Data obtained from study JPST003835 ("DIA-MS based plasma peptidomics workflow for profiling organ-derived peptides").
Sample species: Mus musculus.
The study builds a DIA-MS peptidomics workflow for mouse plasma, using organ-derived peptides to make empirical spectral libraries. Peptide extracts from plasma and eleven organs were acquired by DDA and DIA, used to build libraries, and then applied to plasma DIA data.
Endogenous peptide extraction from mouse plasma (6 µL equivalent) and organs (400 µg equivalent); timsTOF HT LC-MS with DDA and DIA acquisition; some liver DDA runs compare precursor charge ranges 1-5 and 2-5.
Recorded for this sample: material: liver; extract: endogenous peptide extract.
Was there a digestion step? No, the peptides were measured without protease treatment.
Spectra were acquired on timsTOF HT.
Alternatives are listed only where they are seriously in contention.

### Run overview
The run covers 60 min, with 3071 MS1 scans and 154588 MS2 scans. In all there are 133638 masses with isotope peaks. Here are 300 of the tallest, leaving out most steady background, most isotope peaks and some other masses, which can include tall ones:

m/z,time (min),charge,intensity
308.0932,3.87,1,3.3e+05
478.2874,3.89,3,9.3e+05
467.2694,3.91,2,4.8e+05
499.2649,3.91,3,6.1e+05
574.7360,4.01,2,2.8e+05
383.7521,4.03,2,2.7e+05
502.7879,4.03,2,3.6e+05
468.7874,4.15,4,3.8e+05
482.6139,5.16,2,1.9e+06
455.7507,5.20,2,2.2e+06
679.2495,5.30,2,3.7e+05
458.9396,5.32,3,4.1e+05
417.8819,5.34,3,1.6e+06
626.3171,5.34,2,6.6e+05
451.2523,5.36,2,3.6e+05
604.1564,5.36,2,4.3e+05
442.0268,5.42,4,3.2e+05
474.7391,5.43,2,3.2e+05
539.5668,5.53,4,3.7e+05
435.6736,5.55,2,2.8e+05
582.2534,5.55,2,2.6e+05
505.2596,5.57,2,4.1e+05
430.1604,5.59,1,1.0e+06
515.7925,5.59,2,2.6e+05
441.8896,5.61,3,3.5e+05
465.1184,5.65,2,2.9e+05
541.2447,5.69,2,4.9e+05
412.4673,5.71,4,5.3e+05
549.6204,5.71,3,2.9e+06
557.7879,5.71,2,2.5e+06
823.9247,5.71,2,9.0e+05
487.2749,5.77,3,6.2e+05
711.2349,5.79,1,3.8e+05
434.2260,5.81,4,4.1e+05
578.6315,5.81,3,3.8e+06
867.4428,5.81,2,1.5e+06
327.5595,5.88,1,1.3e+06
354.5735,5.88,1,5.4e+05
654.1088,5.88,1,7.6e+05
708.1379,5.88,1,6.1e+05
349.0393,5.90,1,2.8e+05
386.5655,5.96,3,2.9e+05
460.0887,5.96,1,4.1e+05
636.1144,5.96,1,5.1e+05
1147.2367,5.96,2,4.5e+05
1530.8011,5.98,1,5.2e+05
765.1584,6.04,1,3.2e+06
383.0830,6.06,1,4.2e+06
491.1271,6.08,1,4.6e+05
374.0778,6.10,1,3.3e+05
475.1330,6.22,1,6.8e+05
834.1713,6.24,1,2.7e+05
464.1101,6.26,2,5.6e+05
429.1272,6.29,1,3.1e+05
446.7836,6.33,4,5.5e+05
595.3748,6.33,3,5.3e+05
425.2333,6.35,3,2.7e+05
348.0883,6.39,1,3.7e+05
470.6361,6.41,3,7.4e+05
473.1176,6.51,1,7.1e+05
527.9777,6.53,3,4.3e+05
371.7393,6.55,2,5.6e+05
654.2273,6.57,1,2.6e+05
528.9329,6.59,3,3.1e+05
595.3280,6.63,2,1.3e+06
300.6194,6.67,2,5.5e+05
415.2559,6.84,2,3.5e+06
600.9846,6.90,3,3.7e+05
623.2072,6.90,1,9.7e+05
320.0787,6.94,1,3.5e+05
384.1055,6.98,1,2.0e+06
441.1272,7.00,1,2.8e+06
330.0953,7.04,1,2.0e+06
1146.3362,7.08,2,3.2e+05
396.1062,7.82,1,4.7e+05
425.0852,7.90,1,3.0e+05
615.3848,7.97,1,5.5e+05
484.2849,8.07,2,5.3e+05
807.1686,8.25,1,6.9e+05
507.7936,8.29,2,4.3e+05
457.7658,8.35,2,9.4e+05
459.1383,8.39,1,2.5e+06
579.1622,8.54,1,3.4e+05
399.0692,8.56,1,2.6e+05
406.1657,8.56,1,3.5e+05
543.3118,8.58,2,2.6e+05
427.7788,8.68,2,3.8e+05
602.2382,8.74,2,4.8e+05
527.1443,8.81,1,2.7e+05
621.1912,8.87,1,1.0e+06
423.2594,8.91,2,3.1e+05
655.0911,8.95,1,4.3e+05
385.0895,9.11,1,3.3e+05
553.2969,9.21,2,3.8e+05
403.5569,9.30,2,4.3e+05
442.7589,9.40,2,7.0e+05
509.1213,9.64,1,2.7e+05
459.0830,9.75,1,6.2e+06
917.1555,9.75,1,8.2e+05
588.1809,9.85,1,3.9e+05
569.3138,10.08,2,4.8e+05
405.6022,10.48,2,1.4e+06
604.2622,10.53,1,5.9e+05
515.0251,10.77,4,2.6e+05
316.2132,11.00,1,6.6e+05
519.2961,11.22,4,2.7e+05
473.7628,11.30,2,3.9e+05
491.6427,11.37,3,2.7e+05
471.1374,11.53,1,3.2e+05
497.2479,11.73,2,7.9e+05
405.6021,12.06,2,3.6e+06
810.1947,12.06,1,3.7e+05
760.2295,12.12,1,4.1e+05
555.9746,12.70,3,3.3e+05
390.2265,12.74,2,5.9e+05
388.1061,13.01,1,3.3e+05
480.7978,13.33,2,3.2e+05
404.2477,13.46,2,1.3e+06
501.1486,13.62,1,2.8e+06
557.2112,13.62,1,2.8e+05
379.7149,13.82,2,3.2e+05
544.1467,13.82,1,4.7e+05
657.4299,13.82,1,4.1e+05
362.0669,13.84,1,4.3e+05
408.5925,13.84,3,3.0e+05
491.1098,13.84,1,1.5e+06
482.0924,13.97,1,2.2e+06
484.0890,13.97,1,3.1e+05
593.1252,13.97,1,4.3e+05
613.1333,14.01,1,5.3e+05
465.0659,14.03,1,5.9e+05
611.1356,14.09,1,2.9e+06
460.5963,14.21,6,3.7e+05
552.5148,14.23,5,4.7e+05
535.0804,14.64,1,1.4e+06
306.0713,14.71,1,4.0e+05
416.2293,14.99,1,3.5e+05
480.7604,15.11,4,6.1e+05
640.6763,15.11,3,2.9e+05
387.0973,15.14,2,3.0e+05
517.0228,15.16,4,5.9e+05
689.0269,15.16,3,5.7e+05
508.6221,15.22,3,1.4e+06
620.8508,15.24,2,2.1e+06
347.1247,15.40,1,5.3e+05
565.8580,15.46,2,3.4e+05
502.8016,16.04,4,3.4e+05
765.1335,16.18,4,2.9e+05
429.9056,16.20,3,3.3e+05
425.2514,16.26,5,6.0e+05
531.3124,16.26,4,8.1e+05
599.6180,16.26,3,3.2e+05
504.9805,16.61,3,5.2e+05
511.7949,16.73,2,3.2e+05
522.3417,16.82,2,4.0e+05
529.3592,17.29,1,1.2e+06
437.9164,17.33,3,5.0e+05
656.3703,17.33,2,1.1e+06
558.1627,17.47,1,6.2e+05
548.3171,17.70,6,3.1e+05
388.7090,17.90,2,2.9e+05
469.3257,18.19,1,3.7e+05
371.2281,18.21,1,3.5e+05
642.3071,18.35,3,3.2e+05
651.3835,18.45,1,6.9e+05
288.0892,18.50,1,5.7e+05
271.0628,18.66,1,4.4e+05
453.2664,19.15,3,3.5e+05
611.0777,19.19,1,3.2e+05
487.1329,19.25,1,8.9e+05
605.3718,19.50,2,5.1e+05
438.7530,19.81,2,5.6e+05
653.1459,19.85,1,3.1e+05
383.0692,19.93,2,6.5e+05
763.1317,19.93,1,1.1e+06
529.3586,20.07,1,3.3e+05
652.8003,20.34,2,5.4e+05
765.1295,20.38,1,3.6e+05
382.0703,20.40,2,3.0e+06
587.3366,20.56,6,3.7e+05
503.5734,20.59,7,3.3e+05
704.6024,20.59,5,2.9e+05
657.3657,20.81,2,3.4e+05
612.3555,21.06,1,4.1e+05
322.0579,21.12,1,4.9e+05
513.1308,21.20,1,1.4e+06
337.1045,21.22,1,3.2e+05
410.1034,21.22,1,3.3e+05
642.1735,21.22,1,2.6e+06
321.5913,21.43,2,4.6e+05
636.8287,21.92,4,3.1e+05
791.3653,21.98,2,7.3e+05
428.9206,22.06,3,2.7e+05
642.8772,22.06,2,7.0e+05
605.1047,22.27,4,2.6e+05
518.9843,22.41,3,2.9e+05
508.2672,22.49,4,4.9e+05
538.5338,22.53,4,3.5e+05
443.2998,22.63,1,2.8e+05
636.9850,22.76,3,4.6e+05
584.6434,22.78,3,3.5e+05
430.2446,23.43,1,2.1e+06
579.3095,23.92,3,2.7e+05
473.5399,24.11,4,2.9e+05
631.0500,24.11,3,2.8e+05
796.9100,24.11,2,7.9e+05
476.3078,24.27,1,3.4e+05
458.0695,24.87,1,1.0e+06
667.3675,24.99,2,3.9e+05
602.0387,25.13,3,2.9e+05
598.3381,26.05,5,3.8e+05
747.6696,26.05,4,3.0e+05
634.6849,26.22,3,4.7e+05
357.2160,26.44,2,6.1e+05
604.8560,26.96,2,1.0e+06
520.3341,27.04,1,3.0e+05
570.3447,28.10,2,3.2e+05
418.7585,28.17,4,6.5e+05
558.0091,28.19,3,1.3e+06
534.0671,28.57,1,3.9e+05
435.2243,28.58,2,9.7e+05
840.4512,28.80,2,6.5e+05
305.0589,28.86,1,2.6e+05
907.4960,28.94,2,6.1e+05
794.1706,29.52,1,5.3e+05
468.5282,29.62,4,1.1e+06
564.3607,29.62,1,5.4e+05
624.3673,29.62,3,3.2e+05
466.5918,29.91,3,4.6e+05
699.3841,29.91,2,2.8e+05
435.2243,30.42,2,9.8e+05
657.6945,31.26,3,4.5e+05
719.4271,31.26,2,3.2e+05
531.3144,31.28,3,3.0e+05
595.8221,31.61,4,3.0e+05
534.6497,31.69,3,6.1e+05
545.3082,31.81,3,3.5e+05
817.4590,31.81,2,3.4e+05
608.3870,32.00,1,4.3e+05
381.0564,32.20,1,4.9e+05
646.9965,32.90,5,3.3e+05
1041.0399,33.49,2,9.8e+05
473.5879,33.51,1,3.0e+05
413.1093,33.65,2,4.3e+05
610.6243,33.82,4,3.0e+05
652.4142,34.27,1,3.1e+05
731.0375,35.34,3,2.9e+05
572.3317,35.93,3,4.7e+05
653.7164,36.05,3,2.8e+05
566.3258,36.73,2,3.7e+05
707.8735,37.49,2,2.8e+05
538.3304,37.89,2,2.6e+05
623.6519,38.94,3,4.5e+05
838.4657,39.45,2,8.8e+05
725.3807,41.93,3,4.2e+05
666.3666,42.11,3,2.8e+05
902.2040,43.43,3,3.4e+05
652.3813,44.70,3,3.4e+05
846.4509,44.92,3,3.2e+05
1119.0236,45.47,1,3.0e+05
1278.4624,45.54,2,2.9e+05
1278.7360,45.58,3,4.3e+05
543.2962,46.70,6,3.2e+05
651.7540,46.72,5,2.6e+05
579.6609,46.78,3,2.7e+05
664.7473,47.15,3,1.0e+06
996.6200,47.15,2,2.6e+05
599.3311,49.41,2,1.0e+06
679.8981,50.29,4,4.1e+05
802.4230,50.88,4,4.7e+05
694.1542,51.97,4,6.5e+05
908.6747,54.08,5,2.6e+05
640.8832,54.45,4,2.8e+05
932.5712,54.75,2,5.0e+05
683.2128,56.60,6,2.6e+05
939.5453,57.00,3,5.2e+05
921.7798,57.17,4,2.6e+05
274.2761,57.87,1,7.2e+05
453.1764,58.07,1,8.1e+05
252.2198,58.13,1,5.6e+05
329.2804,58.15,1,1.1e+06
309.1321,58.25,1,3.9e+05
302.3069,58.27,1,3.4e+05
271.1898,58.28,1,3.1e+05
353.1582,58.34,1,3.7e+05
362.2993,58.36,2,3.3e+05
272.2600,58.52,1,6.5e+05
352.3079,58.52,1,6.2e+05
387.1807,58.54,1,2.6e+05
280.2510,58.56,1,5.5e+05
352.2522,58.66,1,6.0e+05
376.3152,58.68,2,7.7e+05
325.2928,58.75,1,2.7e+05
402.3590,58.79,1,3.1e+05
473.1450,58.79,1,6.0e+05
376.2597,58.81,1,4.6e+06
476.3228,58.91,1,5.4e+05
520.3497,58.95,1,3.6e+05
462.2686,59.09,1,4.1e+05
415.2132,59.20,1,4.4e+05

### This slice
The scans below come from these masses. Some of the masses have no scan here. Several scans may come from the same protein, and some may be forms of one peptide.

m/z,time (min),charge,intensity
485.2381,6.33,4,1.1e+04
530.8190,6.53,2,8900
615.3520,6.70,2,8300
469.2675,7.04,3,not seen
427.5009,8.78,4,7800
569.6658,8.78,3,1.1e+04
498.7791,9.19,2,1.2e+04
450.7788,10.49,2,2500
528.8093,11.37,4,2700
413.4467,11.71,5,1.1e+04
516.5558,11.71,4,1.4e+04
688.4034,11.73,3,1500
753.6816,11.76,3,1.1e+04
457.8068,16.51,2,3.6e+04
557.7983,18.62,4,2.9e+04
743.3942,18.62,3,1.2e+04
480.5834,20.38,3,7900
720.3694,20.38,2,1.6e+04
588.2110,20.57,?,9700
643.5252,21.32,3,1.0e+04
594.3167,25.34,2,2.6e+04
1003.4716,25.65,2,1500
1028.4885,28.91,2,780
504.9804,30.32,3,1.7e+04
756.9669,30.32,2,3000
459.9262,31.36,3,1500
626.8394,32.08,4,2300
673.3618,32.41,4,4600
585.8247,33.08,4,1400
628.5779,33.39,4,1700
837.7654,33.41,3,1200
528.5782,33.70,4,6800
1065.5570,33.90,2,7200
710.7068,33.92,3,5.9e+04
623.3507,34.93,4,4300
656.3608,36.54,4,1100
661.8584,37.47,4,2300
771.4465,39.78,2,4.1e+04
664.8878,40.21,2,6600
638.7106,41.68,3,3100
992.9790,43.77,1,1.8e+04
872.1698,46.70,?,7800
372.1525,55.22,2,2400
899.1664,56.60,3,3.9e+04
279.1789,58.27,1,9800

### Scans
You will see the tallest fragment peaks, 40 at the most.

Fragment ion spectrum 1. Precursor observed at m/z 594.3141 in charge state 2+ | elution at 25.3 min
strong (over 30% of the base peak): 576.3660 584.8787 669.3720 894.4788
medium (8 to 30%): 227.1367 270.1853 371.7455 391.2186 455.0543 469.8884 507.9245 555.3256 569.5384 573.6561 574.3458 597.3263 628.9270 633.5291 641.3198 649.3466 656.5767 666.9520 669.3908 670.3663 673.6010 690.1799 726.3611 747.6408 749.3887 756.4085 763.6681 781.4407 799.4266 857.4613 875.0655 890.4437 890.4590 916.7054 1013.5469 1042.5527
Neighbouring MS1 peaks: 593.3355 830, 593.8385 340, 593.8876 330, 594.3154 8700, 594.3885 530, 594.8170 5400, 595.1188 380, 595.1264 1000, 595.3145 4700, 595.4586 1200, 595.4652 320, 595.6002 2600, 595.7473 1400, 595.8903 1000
Fragment ions:
890.4437,y7
555.3256,b5
669.3720,b6 +N
894.4788,b8 +PQ
749.3887,b7-17
270.1853,a3
Sequence: [+42.0106]-AALTRNPQFQ, probability 0.90
Protein: Glucose-6-phosphate isomerase (Gpi, P06745)

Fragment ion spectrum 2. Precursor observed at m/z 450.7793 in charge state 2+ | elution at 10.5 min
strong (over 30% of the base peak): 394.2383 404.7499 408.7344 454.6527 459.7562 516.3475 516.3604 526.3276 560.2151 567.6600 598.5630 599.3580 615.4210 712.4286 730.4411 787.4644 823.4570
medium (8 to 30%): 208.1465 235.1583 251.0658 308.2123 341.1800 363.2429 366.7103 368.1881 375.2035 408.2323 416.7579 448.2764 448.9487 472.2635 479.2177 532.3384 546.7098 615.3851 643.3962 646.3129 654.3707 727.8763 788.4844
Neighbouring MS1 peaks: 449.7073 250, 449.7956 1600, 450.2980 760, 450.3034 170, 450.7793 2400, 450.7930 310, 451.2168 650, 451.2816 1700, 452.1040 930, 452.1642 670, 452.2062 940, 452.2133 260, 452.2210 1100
Fragment ions:
516.3475,y5
615.4210,y6 +V
308.2123,y6^2
730.4411,y7 +D
787.4644,y8 +G
394.2383,y8^2
712.4286,b7
404.7499,b8-17^2
Sequence: IGDVAKKLG, probability 0.99
Protein: High mobility group protein B1 (Hmgb1, P63158) (or a close relative)

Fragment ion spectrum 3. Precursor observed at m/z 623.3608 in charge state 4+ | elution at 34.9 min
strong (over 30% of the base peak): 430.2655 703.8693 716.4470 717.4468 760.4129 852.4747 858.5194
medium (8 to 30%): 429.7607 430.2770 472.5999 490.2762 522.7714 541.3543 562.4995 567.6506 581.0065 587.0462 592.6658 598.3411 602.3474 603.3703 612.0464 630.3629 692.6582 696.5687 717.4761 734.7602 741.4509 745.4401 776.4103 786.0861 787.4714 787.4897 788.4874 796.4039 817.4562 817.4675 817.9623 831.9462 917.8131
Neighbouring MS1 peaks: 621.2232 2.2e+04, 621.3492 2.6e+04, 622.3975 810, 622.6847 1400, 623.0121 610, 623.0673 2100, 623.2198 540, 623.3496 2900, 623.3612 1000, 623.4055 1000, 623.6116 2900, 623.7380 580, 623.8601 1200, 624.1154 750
Fragment ions:
703.8693,y12^2
760.4129,y13^2 +L
852.4747,y15^2 +AI
490.2762,b4
603.3703,b5 +L
716.4470,b6 +L
787.4897,b7 +A
858.5194,b8 +A
429.7607,b8^2
741.4509,b20^3
Sequence: LRYGLLAAILGDKTTKKLHEYS, probability 0.90
Protein: NADH dehydrogenase [ubiquinone] 1 alpha subcomplex subunit 10, mitochondrial (Ndufa10, Q99LC3)

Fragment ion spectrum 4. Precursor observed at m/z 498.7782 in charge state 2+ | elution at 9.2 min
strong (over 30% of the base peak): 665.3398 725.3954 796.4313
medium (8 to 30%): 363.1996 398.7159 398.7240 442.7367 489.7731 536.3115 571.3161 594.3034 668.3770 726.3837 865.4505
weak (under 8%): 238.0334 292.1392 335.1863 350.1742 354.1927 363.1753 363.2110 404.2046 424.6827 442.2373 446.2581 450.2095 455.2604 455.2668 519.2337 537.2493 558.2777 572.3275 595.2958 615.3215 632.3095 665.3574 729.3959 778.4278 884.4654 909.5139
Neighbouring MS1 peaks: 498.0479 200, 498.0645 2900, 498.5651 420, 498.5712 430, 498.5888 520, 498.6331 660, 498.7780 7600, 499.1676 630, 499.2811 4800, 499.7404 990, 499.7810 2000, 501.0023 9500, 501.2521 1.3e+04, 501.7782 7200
Fragment ions:
571.3161,y5
668.3770,y6 +P
725.3954,y7 +G
363.1996,y7^2
796.4313,y8 +A
398.7159,y8^2
909.5139,y9 +L
455.2604,y9^2
865.4505,b9
354.1927,y7-18^2
778.4278,y8-18
446.2581,y9-18^2
632.3095,b7-18
489.7731,parent-18^2
292.1392,int(GPH)
363.1753,int(AGPH)
Sequence: SLAGPHSSKL, probability 0.99
Protein: Peroxisomal bifunctional enzyme (Ehhadh, Q9DBM2)

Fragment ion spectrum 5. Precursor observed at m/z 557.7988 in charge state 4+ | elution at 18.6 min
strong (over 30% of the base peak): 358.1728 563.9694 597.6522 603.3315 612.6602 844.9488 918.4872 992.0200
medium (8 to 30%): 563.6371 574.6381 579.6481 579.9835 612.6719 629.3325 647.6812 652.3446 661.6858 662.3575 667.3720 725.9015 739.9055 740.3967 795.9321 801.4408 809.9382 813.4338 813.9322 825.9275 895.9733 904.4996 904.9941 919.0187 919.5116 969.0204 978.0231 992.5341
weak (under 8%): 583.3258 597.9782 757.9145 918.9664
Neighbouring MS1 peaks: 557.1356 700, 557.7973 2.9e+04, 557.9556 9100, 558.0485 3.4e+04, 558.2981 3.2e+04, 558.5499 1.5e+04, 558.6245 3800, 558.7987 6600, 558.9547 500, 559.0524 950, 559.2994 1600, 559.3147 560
Fragment ions:
358.1728,b4
583.3258,b6 +PK
844.9488,b16^2
563.6371,b16^3
918.4872,b17^2 +F
612.6602,b17^3
992.0200,b18^2 +F
661.6858,b18^3
Sequence: GKGDPKKPRGKMSSYAFFVQ, probability 0.90
Protein: High mobility group protein B1 (Hmgb1, P63158)

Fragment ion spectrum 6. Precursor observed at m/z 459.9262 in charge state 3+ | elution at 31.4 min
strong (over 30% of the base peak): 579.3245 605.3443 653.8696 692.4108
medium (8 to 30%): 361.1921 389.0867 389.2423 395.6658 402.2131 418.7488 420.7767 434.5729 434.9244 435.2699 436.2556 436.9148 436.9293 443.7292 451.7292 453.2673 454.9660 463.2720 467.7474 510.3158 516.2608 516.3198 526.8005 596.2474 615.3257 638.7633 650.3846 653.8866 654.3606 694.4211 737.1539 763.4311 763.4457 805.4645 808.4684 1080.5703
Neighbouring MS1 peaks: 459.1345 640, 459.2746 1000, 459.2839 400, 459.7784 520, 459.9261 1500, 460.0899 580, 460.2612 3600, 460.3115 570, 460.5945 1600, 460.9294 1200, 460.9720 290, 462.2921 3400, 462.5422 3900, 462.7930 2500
Fragment ions:
402.2131,y3 +FVH
516.2608,y4 +N
615.3257,y5 +V
605.3443,y10^2
653.8696,y11^2 +P
763.4457,b7
579.3245,int(PIRPD)
692.4108,int(PIRPDI)
Sequence: APIRPDIVNFVH, probability 0.90
Protein: Large ribosomal subunit protein uL4 (Rpl4, Q9D8E6)

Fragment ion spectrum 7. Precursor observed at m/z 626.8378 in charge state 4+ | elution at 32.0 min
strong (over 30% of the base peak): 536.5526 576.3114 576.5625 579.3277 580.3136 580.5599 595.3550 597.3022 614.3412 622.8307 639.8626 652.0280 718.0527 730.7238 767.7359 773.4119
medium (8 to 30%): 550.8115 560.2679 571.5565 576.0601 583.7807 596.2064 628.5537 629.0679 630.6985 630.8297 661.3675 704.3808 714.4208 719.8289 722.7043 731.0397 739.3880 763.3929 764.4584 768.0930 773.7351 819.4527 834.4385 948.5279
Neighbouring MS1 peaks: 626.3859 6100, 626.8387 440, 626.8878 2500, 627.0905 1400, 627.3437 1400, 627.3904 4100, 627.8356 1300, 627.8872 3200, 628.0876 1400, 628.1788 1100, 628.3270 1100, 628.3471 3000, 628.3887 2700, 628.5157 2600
Fragment ions:
639.8626,y11^2
704.3808,y12^2 +E
834.4385,y14^2 +PY
730.7238,y19^3
773.4119,y20^3 +Q
580.3136,y20^4
819.4527,b15^2
560.2679,int(PYEVA)
580.5599,y20^4 13C
Sequence: SVQASVKHPYEVAIKEEAKLFM, probability 0.90
Protein: Peroxisomal bifunctional enzyme (Ehhadh, Q9DBM2)

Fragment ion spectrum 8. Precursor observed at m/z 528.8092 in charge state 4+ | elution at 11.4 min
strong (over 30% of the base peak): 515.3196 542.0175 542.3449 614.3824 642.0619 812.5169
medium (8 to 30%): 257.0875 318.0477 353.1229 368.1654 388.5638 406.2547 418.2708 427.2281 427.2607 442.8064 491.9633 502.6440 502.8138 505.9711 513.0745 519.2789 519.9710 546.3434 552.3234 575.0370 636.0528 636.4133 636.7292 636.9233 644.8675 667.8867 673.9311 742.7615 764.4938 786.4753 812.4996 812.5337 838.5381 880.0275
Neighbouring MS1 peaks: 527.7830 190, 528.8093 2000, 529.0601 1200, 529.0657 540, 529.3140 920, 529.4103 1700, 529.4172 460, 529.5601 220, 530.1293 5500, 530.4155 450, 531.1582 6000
Fragment ions:
418.2708,y4
515.3196,y5 +P
614.3824,y6 +V
786.4753,y8 +AT
812.5169,y15^2
542.0175,y15^3
575.0370,y16^3 +V
Sequence: [+42.0106]-M[+15.9949]EAVPEKKKKVATVPGTLK, probability 0.90
Protein: Large ribosomal subunit protein uL30 (Rpl7, P14148)

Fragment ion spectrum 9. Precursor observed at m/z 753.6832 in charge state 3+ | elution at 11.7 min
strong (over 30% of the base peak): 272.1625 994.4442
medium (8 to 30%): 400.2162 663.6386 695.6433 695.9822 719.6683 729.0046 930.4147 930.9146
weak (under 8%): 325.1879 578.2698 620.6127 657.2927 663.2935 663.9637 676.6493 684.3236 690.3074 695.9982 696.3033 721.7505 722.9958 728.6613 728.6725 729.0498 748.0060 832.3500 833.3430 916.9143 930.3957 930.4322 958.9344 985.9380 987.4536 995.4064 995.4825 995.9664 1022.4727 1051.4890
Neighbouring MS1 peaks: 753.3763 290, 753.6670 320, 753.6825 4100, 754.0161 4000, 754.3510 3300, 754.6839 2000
Fragment ions:
272.1625,y3 +PVG
400.2162,y4 +Q
1022.4727,y20^2
832.3500,b17^2
930.4147,b19^2 +PV
994.4442,b20^2 +Q
985.9380,b20-17^2
748.0060,parent-17^3
325.1879,int(PVQ)
684.3236,int(PHHQSP)
930.9146,b19^2 13C
Sequence: ASGASDTPHHQSPSSESPVQPVG, probability 0.60; something else, probability 0.40
Protein: Guanidino acid hydrolase, mitochondrial (Agmat, A2AS89), if the peptide is right

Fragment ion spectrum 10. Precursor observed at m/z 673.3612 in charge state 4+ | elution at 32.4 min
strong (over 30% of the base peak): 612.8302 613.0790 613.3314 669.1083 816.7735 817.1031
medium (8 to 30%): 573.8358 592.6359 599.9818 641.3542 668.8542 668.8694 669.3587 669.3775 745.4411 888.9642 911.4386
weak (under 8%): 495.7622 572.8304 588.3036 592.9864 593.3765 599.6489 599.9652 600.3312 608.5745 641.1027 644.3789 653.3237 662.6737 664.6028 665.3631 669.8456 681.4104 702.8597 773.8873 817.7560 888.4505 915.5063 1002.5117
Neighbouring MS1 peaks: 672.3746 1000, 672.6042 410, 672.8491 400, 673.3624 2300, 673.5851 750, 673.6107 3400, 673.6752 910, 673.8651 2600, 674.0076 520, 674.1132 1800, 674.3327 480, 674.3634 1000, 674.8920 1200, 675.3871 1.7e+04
Fragment ions:
745.4411,y5
572.8304,y9^2
888.4505,y15^2
592.6359,y15^3
816.7735,y21^3
612.8302,y21^4
641.1027,y22^4 +L
681.4104,b6
915.5063,b8 +YA
773.8873,b14^2
668.8542,parent-18^4
669.1083,parent-17^4
613.0790,y21^4 13C
613.3314,y21^4 13C2
641.3542,y22^4 13C
669.3587,parent-17^4 13C
817.1031,y21^3 13C
Sequence: ELPGRKYAPGYNAEVGDKWIWLK, probability 0.60; something else, probability 0.40
Protein: NADH dehydrogenase [ubiquinone] 1 alpha subcomplex subunit 10, mitochondrial (Ndufa10, Q99LC3), if the peptide is right

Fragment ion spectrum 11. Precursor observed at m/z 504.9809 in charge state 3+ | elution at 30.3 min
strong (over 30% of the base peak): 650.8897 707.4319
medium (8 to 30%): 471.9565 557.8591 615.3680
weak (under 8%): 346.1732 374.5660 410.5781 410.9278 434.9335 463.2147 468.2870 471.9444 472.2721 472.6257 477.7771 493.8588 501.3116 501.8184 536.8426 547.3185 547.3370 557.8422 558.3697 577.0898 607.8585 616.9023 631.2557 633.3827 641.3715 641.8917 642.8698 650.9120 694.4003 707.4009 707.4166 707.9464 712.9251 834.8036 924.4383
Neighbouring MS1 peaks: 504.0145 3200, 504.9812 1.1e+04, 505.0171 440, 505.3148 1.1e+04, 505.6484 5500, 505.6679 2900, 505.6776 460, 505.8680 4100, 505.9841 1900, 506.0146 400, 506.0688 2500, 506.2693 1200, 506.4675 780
Fragment ions:
547.3185,y5
501.3116,y9^2
557.8591,y10^2 +L
615.3680,y11^2 +D
650.8897,y12^2 +A
707.4319,y13^2 +L
471.9565,y13^3
641.8917,y12-18^2
707.4166,b7-18
Sequence: VLADLGRKITSALR, probability 0.90
Protein: Signal recognition particle subunit SRP54 (Srp54, P14576)

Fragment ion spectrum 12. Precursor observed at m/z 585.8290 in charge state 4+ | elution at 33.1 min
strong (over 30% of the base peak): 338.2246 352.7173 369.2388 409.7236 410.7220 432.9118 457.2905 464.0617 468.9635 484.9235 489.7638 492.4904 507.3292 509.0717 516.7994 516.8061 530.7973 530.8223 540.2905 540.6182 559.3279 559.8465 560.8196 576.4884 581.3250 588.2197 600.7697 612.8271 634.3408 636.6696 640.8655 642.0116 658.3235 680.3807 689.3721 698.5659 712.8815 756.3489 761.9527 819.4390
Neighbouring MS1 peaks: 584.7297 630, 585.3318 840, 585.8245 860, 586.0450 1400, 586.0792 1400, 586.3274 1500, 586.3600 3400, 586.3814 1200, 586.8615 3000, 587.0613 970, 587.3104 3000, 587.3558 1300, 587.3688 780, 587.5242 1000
Fragment ions:
530.8223,y9^2
559.3279,y10^2 +G
640.8655,y11^2 +Y
819.4390,y14^2 +DEL
409.7236,b7^2
530.7973,b9^2 +EL
581.3250,parent-18^4
Sequence: SAFRKLDELYGTWRKAASLK, probability 0.90
Protein: Large ribosomal subunit protein uL4 (Rpl4, Q9D8E6)

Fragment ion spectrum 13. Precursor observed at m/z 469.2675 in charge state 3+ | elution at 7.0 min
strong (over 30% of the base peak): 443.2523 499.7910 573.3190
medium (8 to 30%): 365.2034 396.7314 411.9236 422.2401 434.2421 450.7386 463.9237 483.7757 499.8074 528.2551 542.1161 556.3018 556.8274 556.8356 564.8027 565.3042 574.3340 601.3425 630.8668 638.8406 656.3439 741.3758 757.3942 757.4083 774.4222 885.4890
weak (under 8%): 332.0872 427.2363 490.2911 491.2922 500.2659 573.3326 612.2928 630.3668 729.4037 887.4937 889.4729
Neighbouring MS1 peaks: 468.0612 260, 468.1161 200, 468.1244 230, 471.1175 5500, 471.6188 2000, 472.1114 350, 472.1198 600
Fragment ions:
490.2911,y4
889.4729,y7 +QRD
573.3190,b9^2
500.2659,b8-18^2
564.8027,b9-17^2
528.2551,int(QQRD)
565.3042,b9-17^2 13C
Sequence: FIKQQRDTKLE, probability 0.90
Protein: Glucose-6-phosphate isomerase (Gpi, P06745)

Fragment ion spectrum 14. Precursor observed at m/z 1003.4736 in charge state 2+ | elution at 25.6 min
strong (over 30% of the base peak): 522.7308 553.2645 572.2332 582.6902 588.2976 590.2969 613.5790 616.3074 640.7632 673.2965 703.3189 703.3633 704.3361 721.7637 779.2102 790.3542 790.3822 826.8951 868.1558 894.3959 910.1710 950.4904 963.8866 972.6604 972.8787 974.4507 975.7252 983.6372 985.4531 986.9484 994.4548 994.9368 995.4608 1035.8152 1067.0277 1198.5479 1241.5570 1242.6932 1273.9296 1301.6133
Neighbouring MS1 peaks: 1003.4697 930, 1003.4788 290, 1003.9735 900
Fragment ions:
616.3074,y5
790.3822,y7 +SS
588.2976,b6
703.3189,b7 +D
1198.5479,b12-18
994.4548,parent-18^2
994.9368,parent-17^2
Sequence: TNTSALDVDDIASSTDRPQ, probability 0.60; something else, probability 0.40
Protein: Peroxisomal bifunctional enzyme (Ehhadh, Q9DBM2), if the peptide is right

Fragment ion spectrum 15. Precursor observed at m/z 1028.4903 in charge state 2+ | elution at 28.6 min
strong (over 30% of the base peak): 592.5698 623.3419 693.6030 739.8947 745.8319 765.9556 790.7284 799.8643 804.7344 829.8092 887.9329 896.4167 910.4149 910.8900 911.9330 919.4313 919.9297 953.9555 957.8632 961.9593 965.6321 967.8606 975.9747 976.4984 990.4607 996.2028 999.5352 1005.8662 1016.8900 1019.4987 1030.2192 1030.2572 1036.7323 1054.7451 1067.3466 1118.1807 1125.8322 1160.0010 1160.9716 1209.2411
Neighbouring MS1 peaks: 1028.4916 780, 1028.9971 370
Fragment ions:
623.3419,y6
745.8319,b16^2
919.4313,b19^2 +FTV
975.9747,b20^2 +L
910.4149,b19-18^2
1019.4987,parent-18^2
919.9297,b19^2 13C
Sequence: KAASADSTTEGTPTDGFTVLS, probability 0.60; something else, probability 0.40
Protein: Core histone macro-H2A.1 (Macroh2a1, Q9QZQ8), if the peptide is right

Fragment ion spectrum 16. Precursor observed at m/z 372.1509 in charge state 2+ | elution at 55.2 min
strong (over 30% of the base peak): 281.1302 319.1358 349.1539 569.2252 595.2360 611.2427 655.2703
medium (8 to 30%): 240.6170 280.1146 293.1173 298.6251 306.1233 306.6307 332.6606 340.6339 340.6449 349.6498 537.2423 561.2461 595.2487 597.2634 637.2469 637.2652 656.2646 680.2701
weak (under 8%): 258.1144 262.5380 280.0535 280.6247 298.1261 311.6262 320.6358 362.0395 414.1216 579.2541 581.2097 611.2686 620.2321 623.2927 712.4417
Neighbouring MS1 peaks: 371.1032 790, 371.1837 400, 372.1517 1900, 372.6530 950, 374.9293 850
Fragment ions: nothing assigned
Sequence: unknown

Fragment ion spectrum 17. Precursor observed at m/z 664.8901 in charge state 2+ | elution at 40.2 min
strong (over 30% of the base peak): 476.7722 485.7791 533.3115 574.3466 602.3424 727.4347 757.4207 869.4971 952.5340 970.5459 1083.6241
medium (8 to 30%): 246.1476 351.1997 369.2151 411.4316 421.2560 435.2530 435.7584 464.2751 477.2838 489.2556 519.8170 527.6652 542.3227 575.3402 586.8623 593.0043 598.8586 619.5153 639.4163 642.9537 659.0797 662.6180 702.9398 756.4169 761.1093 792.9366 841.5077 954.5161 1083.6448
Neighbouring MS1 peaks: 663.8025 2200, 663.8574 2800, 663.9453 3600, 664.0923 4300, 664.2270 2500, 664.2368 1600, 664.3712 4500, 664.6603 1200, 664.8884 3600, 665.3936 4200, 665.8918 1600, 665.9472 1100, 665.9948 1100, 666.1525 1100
Fragment ions:
246.1476,y2 +LN
727.4347,y7
489.2556,b4
602.3424,b5 +I
756.4169,b7 +PG
869.4971,b8 +I
435.2530,b8^2
970.5459,b9 +T
485.7791,b9^2
1083.6241,b10 +L
542.3227,b10^2
598.8586,b11^2 +L
952.5340,b9-18
476.7722,b9-18^2
533.3115,b10-18^2
574.3466,a5
841.5077,a8
369.2151,int(PGIT)
Sequence: AFRNIPGITLLN, probability 0.99
Protein: Large ribosomal subunit protein uL4 (Rpl4, Q9D8E6)

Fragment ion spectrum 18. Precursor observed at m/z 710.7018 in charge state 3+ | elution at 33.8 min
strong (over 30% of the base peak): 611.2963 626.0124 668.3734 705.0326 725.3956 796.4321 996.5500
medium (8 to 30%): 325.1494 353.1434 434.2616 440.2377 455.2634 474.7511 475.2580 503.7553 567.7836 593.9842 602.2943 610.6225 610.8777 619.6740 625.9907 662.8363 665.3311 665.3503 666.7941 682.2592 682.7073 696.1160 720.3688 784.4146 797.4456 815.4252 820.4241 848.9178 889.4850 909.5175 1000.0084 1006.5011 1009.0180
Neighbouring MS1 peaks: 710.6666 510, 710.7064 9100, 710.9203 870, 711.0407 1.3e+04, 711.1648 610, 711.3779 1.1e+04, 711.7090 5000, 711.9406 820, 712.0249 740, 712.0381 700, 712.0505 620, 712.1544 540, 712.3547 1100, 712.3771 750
Relative to scan 4, this peptide measures about 1133.54 Da heavier. Shared peaks include scan 4's y6, y7, y8, y9 and y9^2.
Fragment ions:
434.2616,y4
668.3734,y6 +PH
725.3956,y7 +G
796.4321,y8 +A
909.5175,y9 +L
455.2634,y9^2
996.5500,y10 +S
720.3688,y13^2 +EWQ
784.4146,y14^2 +K
889.4850,y16^2 +PL
353.1434,b4
820.4241,b8
1006.5011,b9 +W
503.7553,b9^2
567.7836,b10^2 +Q
611.2963,b11^2 +S
1000.0084,b19^2
602.2943,b11-18^2
325.1494,a4
705.0326,parent-17^3
Sequence: [-17.0265]-QGSPPLKEWQSLAGPHSSKL, probability 0.99
Protein: Peroxisomal bifunctional enzyme (Ehhadh, Q9DBM2)

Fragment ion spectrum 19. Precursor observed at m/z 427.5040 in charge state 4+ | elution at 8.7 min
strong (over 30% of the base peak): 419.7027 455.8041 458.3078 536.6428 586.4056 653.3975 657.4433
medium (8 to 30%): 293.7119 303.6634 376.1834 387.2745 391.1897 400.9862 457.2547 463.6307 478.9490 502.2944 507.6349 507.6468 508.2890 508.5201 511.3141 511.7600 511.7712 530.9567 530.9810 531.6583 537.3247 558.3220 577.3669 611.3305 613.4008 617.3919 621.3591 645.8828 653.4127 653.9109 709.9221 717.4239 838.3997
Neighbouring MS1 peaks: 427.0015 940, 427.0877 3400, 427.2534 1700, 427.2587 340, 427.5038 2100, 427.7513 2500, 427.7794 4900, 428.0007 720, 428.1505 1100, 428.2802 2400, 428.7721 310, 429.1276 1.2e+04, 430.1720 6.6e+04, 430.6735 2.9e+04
Fragment ions:
387.2745,y3 +LVR
458.3078,y4 +A
586.4056,y5 +K
657.4433,y6 +A
653.3975,y12^2
717.4239,y13^2 +Q
507.6349,y14^3 +S
536.6428,y15^3 +S
Sequence: VSSQHRGQGIAKALVR, probability 0.99
Protein: N-acetyltransferase family 8 member 2 (Nat8f2, Q8CHQ9) (or a close relative)

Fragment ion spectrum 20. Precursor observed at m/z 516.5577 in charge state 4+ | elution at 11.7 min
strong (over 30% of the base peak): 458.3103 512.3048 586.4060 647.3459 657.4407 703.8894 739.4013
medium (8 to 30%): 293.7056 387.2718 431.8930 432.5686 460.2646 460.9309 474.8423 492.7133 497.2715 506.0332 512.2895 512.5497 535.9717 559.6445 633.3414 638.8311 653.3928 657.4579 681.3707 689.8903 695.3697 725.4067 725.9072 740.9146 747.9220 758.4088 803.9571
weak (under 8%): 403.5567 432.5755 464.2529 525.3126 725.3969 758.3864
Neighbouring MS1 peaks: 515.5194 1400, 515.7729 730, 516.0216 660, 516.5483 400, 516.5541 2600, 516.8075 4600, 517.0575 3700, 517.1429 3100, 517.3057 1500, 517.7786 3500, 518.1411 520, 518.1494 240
Relative to scan 19, this peptide measures about 356.21 Da heavier. Recurring here: that scan's y3, y4, y5, y6 and y12^2.
Fragment ions:
387.2718,y3 +LVR
458.3103,y4 +A
586.4060,y5 +K
293.7056,y5^2
657.4407,y6 +A
653.3928,y12^2
758.4088,b7
647.3459,b12^2
431.8930,b12^3
703.8894,b13^2 +I
739.4013,b14^2 +A
535.9717,b15^3 +K
559.6445,b16^3 +A
525.3126,b5-18
638.8311,b12-17^2
695.3697,b13-17^2
512.3048,parent-17^4
Sequence: RLSVSSQHRGQGIAKALVR, probability 0.90
Protein: N-acetyltransferase family 8 member 2 (Nat8f2, Q8CHQ9)

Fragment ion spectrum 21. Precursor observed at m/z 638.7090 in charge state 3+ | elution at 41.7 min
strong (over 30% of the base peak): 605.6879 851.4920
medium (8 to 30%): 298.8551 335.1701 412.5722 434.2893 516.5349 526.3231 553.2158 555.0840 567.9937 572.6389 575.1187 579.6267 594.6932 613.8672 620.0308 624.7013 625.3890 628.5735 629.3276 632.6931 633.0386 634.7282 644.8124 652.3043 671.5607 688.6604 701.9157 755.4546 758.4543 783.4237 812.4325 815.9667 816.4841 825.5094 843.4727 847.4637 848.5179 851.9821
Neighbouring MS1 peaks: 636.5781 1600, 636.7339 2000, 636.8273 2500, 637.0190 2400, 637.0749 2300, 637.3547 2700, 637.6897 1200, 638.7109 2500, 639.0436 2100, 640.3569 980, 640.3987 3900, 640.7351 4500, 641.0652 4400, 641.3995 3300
Relative to scan 11, this peptide measures about 401.18 Da heavier. Moved by the same mass, divided by the ion's charge: that scan's y9^2 to 701.9157 (y13^2 here), y10^2 to 758.4543 (y14^2 here), y11^2 to 815.9667 (y15^2 here), y12^2 to 851.4920 (y16^2 here), y13^3 to 605.6879 (y17^3 here).
Fragment ions:
847.4637,y8
701.9157,y13^2
758.4543,y14^2 +L
815.9667,y15^2 +D
851.4920,y16^2 +A
567.9937,y16^3
605.6879,y17^3 +L
633.0386,parent-17^3
Sequence: VLADLGRKITSALRSLSN, probability 0.90
Protein: Signal recognition particle subunit SRP54 (Srp54, P14576)

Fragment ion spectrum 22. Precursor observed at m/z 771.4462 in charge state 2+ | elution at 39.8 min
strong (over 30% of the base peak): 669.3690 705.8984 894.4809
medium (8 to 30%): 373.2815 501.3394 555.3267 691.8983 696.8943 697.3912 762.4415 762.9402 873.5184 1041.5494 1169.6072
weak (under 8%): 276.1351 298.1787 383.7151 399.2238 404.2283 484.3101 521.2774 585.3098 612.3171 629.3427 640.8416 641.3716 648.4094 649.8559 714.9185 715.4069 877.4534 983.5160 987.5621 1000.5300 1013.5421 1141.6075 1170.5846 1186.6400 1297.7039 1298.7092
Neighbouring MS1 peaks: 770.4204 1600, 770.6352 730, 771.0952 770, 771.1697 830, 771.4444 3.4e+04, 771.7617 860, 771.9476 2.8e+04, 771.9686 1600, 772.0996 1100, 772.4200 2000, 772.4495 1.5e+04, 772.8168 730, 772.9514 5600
Compared with scan 1, the neutral mass is about 354.26 Da heavier. Shared peaks include scan 1's b5, b6 and b8.
Fragment ions:
373.2815,y3 +KLL
501.3394,y4 +Q
648.4094,y5 +F
873.5184,y7 +PQ
987.5621,y8 +N
714.9185,y12^2
298.1787,b3 +[+42.0106]-AAL
399.2238,b4 +T
555.3267,b5 +R
669.3690,b6 +N
383.7151,b7^2 +P
894.4809,b8 +Q
1041.5494,b9 +F
521.2774,b9^2
1169.6072,b10 +Q
585.3098,b10^2
1297.7039,b11 +K
705.8984,b12^2 +L
484.3101,y4-17
877.4534,b8-17
640.8416,b11-17^2
696.8943,b12-18^2
697.3912,b12-17^2
641.3716,a6
1141.6075,a10
762.4415,parent-18^2
276.1351,int(QF)
404.2283,int(FQK)
629.3427,int(PQFQK)
1298.7092,b11 13C
Sequence: [+42.0106]-AALTRNPQFQKLL, probability 0.99
Protein: Glucose-6-phosphate isomerase (Gpi, P06745)

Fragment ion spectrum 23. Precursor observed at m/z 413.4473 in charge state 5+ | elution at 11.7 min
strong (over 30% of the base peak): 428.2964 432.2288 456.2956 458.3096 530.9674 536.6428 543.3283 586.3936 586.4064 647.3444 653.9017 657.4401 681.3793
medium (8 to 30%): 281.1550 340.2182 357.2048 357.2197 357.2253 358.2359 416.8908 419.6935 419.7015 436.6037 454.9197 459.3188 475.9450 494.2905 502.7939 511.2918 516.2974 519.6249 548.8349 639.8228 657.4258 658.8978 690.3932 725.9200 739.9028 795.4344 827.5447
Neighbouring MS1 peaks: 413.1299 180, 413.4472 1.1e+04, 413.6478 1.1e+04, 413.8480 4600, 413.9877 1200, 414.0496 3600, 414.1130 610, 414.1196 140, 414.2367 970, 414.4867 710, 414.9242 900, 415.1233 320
Same neutral mass as scan 20, in a different charge state and at about the same time. Shared peaks include scan 20's b12^2, y4, y5 and y6.
Fragment ions:
458.3096,y4
586.4064,y5 +K
657.4401,y6 +A
827.5447,y8 +GI
536.6428,y15^3
357.2253,b3 +RLS
456.2956,b4 +V
543.3283,b5 +S
647.3444,b12^2
428.2964,a4
Sequence: RLSVSSQHRGQGIAKALVR, probability 0.90
Protein: N-acetyltransferase family 8 member 2 (Nat8f2, Q8CHQ9)

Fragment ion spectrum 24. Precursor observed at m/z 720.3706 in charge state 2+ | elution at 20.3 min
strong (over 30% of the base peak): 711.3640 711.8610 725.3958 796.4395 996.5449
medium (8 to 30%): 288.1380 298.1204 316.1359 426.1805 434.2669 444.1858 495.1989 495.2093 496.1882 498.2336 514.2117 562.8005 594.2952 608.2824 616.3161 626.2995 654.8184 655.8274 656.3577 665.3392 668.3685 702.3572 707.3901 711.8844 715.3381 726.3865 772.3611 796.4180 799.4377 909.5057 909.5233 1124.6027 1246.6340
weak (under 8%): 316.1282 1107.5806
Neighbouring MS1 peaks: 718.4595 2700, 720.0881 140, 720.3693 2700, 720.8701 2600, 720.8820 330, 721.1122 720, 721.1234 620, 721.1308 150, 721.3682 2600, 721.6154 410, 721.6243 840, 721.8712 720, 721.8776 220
Compared with scan 4, this peptide measures about 443.18 Da heavier. Shared peaks include scan 4's y6, y7 and y9.
Fragment ions:
668.3685,y6
725.3958,y7 +G
909.5233,y9 +LA
996.5449,y10 +S
1124.6027,y11 +Q
562.8005,y11^2
316.1282,b2 +EW
444.1858,b3 +Q
715.3381,b6 +SLA
772.3611,b7 +G
654.8184,b12^2
707.3901,y7-18
1107.5806,y11-17
298.1204,b2-18
426.1805,b3-18
626.2995,b5-18
288.1380,a2
711.3640,parent-18^2
711.8610,parent-17^2
Sequence: EWQSLAGPHSSKL, probability 0.99
Protein: Peroxisomal bifunctional enzyme (Ehhadh, Q9DBM2)

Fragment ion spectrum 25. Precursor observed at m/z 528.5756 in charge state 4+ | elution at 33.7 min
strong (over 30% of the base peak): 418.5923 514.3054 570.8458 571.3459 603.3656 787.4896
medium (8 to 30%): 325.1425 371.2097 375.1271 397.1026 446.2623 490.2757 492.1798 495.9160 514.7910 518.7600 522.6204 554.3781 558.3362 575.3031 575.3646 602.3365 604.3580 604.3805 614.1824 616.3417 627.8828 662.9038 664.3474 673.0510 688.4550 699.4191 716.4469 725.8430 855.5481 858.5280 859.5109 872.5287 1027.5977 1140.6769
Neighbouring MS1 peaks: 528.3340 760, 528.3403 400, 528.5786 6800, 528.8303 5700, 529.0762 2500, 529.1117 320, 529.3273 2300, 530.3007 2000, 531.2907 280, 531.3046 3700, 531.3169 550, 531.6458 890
Relative to scan 3, this peptide measures about 379.14 Da lighter. Recurring here: that scan's b4, b5, b6, b7 and b8. Moved by the same mass, divided by the ion's charge: scan 3's y12^2 to 514.3054 (y9^2 here), y13^2 to 570.8458 (y10^2 here), y15^2 to 662.9038 (y12^2 here).
Fragment ions:
855.5481,y7
1027.5977,y9 +GD
514.3054,y9^2
1140.6769,y10 +L
570.8458,y10^2
418.5923,y11^3 +I
662.9038,y12^2 +A
490.2757,b4
603.3656,b5 +L
716.4469,b6 +L
787.4896,b7 +A
858.5280,b8 +A
699.4191,b6-17
688.4550,a6
571.3459,y10^2 13C
Sequence: LRYGLLAAILGDKTTKKLH, probability 0.90
Protein: NADH dehydrogenase [ubiquinone] 1 alpha subcomplex subunit 10, mitochondrial (Ndufa10, Q99LC3)

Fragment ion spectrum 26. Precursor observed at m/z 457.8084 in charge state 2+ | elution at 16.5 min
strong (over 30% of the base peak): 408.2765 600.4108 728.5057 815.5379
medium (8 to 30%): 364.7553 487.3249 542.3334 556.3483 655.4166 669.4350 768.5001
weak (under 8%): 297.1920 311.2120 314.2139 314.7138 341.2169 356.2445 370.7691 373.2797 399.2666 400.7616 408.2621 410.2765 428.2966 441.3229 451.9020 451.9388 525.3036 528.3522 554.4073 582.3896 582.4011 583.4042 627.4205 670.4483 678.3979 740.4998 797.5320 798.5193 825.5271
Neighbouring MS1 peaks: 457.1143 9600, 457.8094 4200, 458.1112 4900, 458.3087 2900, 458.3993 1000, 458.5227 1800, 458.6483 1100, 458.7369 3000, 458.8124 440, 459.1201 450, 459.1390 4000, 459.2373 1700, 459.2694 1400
Fragment ions:
373.2797,y3 +ILK
487.3249,y4 +N
600.4108,y5 +L
728.5057,y6 +K
364.7553,y6^2
815.5379,y7 +S
408.2765,y7^2
542.3334,b5
655.4166,b6 +I
768.5001,b7 +L
356.2445,y6-17^2
797.5320,y7-18
399.2666,y7-18^2
297.1920,b3-18
410.2765,b4-18
525.3036,b5-17
627.4205,a6
341.2169,int(LNI)
Sequence: VSKLNILK, probability 0.99
Protein: Large ribosomal subunit protein uL4 (Rpl4, Q9D8E6)

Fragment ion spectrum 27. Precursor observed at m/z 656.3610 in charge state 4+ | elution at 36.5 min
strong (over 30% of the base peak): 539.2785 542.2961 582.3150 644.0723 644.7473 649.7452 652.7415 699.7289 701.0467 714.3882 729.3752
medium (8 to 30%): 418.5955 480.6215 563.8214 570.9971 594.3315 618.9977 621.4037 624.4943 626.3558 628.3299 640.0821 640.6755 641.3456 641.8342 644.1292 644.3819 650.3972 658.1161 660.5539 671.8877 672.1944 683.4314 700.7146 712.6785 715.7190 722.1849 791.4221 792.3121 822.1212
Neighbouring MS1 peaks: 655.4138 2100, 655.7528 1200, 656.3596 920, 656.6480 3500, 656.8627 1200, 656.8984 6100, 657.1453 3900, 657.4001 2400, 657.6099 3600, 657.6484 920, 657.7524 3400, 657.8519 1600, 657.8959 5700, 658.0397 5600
Fragment ions:
582.3150,y4
729.3752,y5 +F
714.3882,y11^2
570.9971,y14^3 +VAI
700.7146,y17^3 +PYE
822.1212,y20^3 +VKH
791.4221,b14^2
594.3315,b16^3 +AK
641.3456,y10-18^2
641.8342,y10-17^2
Sequence: ASVKHPYEVAIKEEAKLFMYLR, probability 0.90
Protein: Peroxisomal bifunctional enzyme (Ehhadh, Q9DBM2)

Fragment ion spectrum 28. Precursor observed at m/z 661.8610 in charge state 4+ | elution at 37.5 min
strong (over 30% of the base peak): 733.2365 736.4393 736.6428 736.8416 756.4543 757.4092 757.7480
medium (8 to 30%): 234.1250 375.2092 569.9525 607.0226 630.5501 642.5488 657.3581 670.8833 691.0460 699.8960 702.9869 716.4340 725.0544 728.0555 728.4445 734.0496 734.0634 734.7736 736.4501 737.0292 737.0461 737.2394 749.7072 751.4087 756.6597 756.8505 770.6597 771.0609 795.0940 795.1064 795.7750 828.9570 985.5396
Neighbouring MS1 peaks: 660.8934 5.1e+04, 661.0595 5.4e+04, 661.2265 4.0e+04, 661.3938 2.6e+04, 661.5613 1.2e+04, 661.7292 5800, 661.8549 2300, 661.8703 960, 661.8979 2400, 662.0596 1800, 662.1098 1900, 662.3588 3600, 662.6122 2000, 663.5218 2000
Fragment ions:
670.8833,y11^2
828.9570,y14^2 +MKG
985.5396,y17^2 +EAL
657.3581,y17^3
691.0460,y18^3 +T
757.4092,y20^3 +AQ
795.1064,y21^3 +L
234.1250,a2
757.7480,y20^3 13C
Sequence: NFLAQTEALMKGKLPEEARKELQ, probability 0.90
Protein: Glucose-6-phosphate isomerase (Gpi, P06745)

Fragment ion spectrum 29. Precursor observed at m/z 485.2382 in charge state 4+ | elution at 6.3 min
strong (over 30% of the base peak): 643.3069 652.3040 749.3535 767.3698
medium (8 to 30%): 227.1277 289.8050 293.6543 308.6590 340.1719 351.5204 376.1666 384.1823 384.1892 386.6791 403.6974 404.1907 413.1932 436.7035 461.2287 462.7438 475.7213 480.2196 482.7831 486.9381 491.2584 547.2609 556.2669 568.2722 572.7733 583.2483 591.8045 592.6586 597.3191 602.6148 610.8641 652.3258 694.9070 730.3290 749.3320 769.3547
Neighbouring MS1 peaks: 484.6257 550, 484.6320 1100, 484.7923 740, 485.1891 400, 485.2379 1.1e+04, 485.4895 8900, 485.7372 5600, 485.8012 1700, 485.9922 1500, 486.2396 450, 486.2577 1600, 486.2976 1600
Fragment ions:
767.3698,y7
384.1892,y7^2
643.3069,b7
730.3290,b8 +S
652.3040,y6-18
749.3535,y7-18
568.2722,b6-18
769.3547,b9-18
Sequence: SPKGSEGSGTSPVPDKSHSP, probability 0.60; something else, probability 0.40
Protein: Small ribosomal subunit protein uS2m (Mrps2, Q924T2), if the peptide is right

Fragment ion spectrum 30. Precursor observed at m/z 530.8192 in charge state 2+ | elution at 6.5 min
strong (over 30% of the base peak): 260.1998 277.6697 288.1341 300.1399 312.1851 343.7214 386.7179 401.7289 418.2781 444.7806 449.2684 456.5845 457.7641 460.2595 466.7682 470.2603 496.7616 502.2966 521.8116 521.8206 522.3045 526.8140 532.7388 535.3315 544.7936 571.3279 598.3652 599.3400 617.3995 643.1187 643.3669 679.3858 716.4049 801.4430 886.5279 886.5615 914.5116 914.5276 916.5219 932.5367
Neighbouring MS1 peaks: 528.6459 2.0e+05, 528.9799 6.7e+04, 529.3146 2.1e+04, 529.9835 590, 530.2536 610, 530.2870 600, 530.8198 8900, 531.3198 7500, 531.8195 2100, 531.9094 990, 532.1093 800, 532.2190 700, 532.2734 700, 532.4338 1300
Fragment ions:
260.1998,y2 +LK
617.3995,y6
288.1341,b2 +TW
643.3669,b5 +RKA
801.4430,b7 +AS
914.5276,b8 +L
457.7641,b8^2
886.5279,a8
521.8116,parent-18^2
522.3045,parent-17^2
Sequence: TWRKAASLK, probability 0.95
Protein: Large ribosomal subunit protein uL4 (Rpl4, Q9D8E6)

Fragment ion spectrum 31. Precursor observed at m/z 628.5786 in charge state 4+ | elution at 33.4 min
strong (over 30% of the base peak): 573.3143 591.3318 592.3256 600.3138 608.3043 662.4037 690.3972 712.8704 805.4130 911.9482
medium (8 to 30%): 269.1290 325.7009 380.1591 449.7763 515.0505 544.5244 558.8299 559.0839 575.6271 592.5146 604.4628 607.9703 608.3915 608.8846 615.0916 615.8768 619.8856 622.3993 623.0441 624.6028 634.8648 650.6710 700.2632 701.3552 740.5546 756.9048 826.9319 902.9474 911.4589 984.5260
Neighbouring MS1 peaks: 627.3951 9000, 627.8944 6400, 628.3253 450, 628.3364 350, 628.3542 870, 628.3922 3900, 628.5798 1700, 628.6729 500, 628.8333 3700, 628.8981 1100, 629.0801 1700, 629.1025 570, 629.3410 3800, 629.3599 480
Fragment ions:
600.3138,y11^2
712.8704,y13^2 +PQ
805.4130,y15^2 +GQ
575.6271,y16^3 +D
911.4589,y17^2 +P
607.9703,y17^3
591.3318,b5
690.3972,b6 +V
902.9474,y17-17^2
573.3143,b5-18
662.4037,a6
Sequence: RFSISVPDGQPQPSDHGVFRALT, probability 0.90
Protein: Cytochrome P450 (Cyp2d22, Q9JKY7)

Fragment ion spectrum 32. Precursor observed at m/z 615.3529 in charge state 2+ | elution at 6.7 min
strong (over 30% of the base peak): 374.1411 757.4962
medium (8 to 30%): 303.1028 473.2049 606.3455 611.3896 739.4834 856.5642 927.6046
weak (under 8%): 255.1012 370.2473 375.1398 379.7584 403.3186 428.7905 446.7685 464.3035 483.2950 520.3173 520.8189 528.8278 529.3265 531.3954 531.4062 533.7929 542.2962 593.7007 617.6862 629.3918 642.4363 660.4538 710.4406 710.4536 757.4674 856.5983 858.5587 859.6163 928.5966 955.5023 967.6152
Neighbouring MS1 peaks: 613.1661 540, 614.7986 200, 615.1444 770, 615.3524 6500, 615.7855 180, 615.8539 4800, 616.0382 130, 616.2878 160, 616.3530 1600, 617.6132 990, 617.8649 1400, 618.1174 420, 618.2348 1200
Fragment ions:
531.3954,y4
660.4538,y5 +E
757.4962,y6 +P
856.5642,y7 +V
428.7905,y7^2
927.6046,y8 +A
464.3035,y8^2
528.8278,y9^2 +E
303.1028,b2 +[+42.0106]-ME
374.1411,b3 +A
473.2049,b4 +V
955.5023,b8
542.2962,b9^2 +K
642.4363,y5-18
739.4834,y6-18
370.2473,y6-18^2
520.3173,y9-17^2
533.7929,b9-17^2
606.3455,parent-18^2
483.2950,int(PEKK)
611.3896,int(PEKKK)
520.8189,y9-17^2 13C
Sequence: [+42.0106]-MEAVPEKKKK, probability 0.99
Protein: Large ribosomal subunit protein uL30 (Rpl7, P14148)

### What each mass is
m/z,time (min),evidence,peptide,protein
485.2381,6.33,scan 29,SPKGSEGSGTSPVPDKSHSP (uncertain),"Mrps2, if the peptide is right"
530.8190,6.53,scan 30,TWRKAASLK,Rpl4
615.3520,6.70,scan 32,[+42.0106]-MEAVPEKKKK,Rpl7
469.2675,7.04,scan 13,FIKQQRDTKLE,Gpi
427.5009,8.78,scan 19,VSSQHRGQGIAKALVR,Nat8f2 (or a close relative)
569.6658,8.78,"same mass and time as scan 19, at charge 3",VSSQHRGQGIAKALVR,Nat8f2 (or a close relative)
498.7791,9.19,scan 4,SLAGPHSSKL,Ehhadh
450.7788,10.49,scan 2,IGDVAKKLG,Hmgb1 (or a close relative)
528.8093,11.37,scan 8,[+42.0106]-M[+15.9949]EAVPEKKKKVATVPGTLK,Rpl7
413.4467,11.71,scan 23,RLSVSSQHRGQGIAKALVR,Nat8f2
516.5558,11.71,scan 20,RLSVSSQHRGQGIAKALVR,Nat8f2
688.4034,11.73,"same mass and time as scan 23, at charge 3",RLSVSSQHRGQGIAKALVR,Nat8f2
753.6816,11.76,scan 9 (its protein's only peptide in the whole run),ASGASDTPHHQSPSSESPVQPVG (uncertain),"Agmat, if the peptide is right (rests on one peptide)"
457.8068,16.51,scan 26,VSKLNILK,Rpl4
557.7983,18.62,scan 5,GKGDPKKPRGKMSSYAFFVQ,Hmgb1
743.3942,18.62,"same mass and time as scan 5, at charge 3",GKGDPKKPRGKMSSYAFFVQ,Hmgb1
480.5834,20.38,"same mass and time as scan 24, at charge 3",EWQSLAGPHSSKL,Ehhadh
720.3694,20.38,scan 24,EWQSLAGPHSSKL,Ehhadh
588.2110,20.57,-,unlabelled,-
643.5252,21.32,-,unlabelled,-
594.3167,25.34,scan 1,[+42.0106]-AALTRNPQFQ,Gpi
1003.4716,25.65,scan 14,TNTSALDVDDIASSTDRPQ (uncertain),"Ehhadh, if the peptide is right"
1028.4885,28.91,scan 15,KAASADSTTEGTPTDGFTVLS (uncertain),"Macroh2a1, if the peptide is right"
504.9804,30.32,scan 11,VLADLGRKITSALR,Srp54
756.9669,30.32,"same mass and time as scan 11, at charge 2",VLADLGRKITSALR,Srp54
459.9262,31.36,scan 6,APIRPDIVNFVH,Rpl4
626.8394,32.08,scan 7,SVQASVKHPYEVAIKEEAKLFM,Ehhadh
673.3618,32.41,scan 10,ELPGRKYAPGYNAEVGDKWIWLK (uncertain),"Ndufa10, if the peptide is right"
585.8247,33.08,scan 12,SAFRKLDELYGTWRKAASLK,Rpl4
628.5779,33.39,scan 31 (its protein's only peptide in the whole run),RFSISVPDGQPQPSDHGVFRALT,Cyp2d22 (rests on one peptide)
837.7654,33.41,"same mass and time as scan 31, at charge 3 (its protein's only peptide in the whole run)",RFSISVPDGQPQPSDHGVFRALT,Cyp2d22 (rests on one peptide)
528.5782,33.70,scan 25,LRYGLLAAILGDKTTKKLH,Ndufa10
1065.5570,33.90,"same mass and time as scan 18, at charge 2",[-17.0265]-QGSPPLKEWQSLAGPHSSKL,Ehhadh
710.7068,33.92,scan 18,[-17.0265]-QGSPPLKEWQSLAGPHSSKL,Ehhadh
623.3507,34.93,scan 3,LRYGLLAAILGDKTTKKLHEYS,Ndufa10
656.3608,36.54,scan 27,ASVKHPYEVAIKEEAKLFMYLR,Ehhadh
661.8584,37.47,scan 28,NFLAQTEALMKGKLPEEARKELQ,Gpi
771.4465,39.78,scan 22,[+42.0106]-AALTRNPQFQKLL,Gpi
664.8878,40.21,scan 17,AFRNIPGITLLN,Rpl4
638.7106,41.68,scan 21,VLADLGRKITSALRSLSN,Srp54
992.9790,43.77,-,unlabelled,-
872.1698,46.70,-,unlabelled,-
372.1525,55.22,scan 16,unlabelled,-
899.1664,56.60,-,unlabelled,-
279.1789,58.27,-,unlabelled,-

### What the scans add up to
- Scans 1, 13, 22 and 28: 4 peptides of Glucose-6-phosphate isomerase (Gpi, P06745). These scans cover residues 2-14, 428-450 and 548-558 of its 558 residues.
- Scans 2 and 5: 2 peptides of High mobility group protein B1 (Hmgb1, P63158). These scans cover residues 2-21 and 122-130 of its 215 residues. 1 of the peptides could also come from a close relative.
- Scans 3 and 25: 2 peptides of NADH dehydrogenase [ubiquinone] 1 alpha subcomplex subunit 10, mitochondrial (Ndufa10, Q99LC3). These scans cover residues 36-57 of its 355 residues. Scan 10 may belong here too.
- Scans 4, 7, 18, 24 and 27: 5 peptides of Peroxisomal bifunctional enzyme (Ehhadh, Q9DBM2). These scans cover residues 234-258 and 699-718 of its 718 residues. Scan 14 may belong here too.
- Scans 6, 12, 17, 26 and 30: 5 peptides of Large ribosomal subunit protein uL4 (Rpl4, Q9D8E6). These scans cover residues 30-41, 220-239 and 255-274 of its 419 residues.
- Scans 8 and 32: 2 peptides of Large ribosomal subunit protein uL30 (Rpl7, P14148). These scans cover residues 1-19 of its 270 residues.
- Scans 11 and 21: 2 peptides of Signal recognition particle subunit SRP54 (Srp54, P14576). These scans cover residues 2-19 of its 504 residues.
- Scans 19, 20 and 23: 2 peptides of N-acetyltransferase family 8 member 2 (Nat8f2, Q8CHQ9). These scans cover residues 140-158 of its 238 residues. 1 of the peptides could also come from a close relative.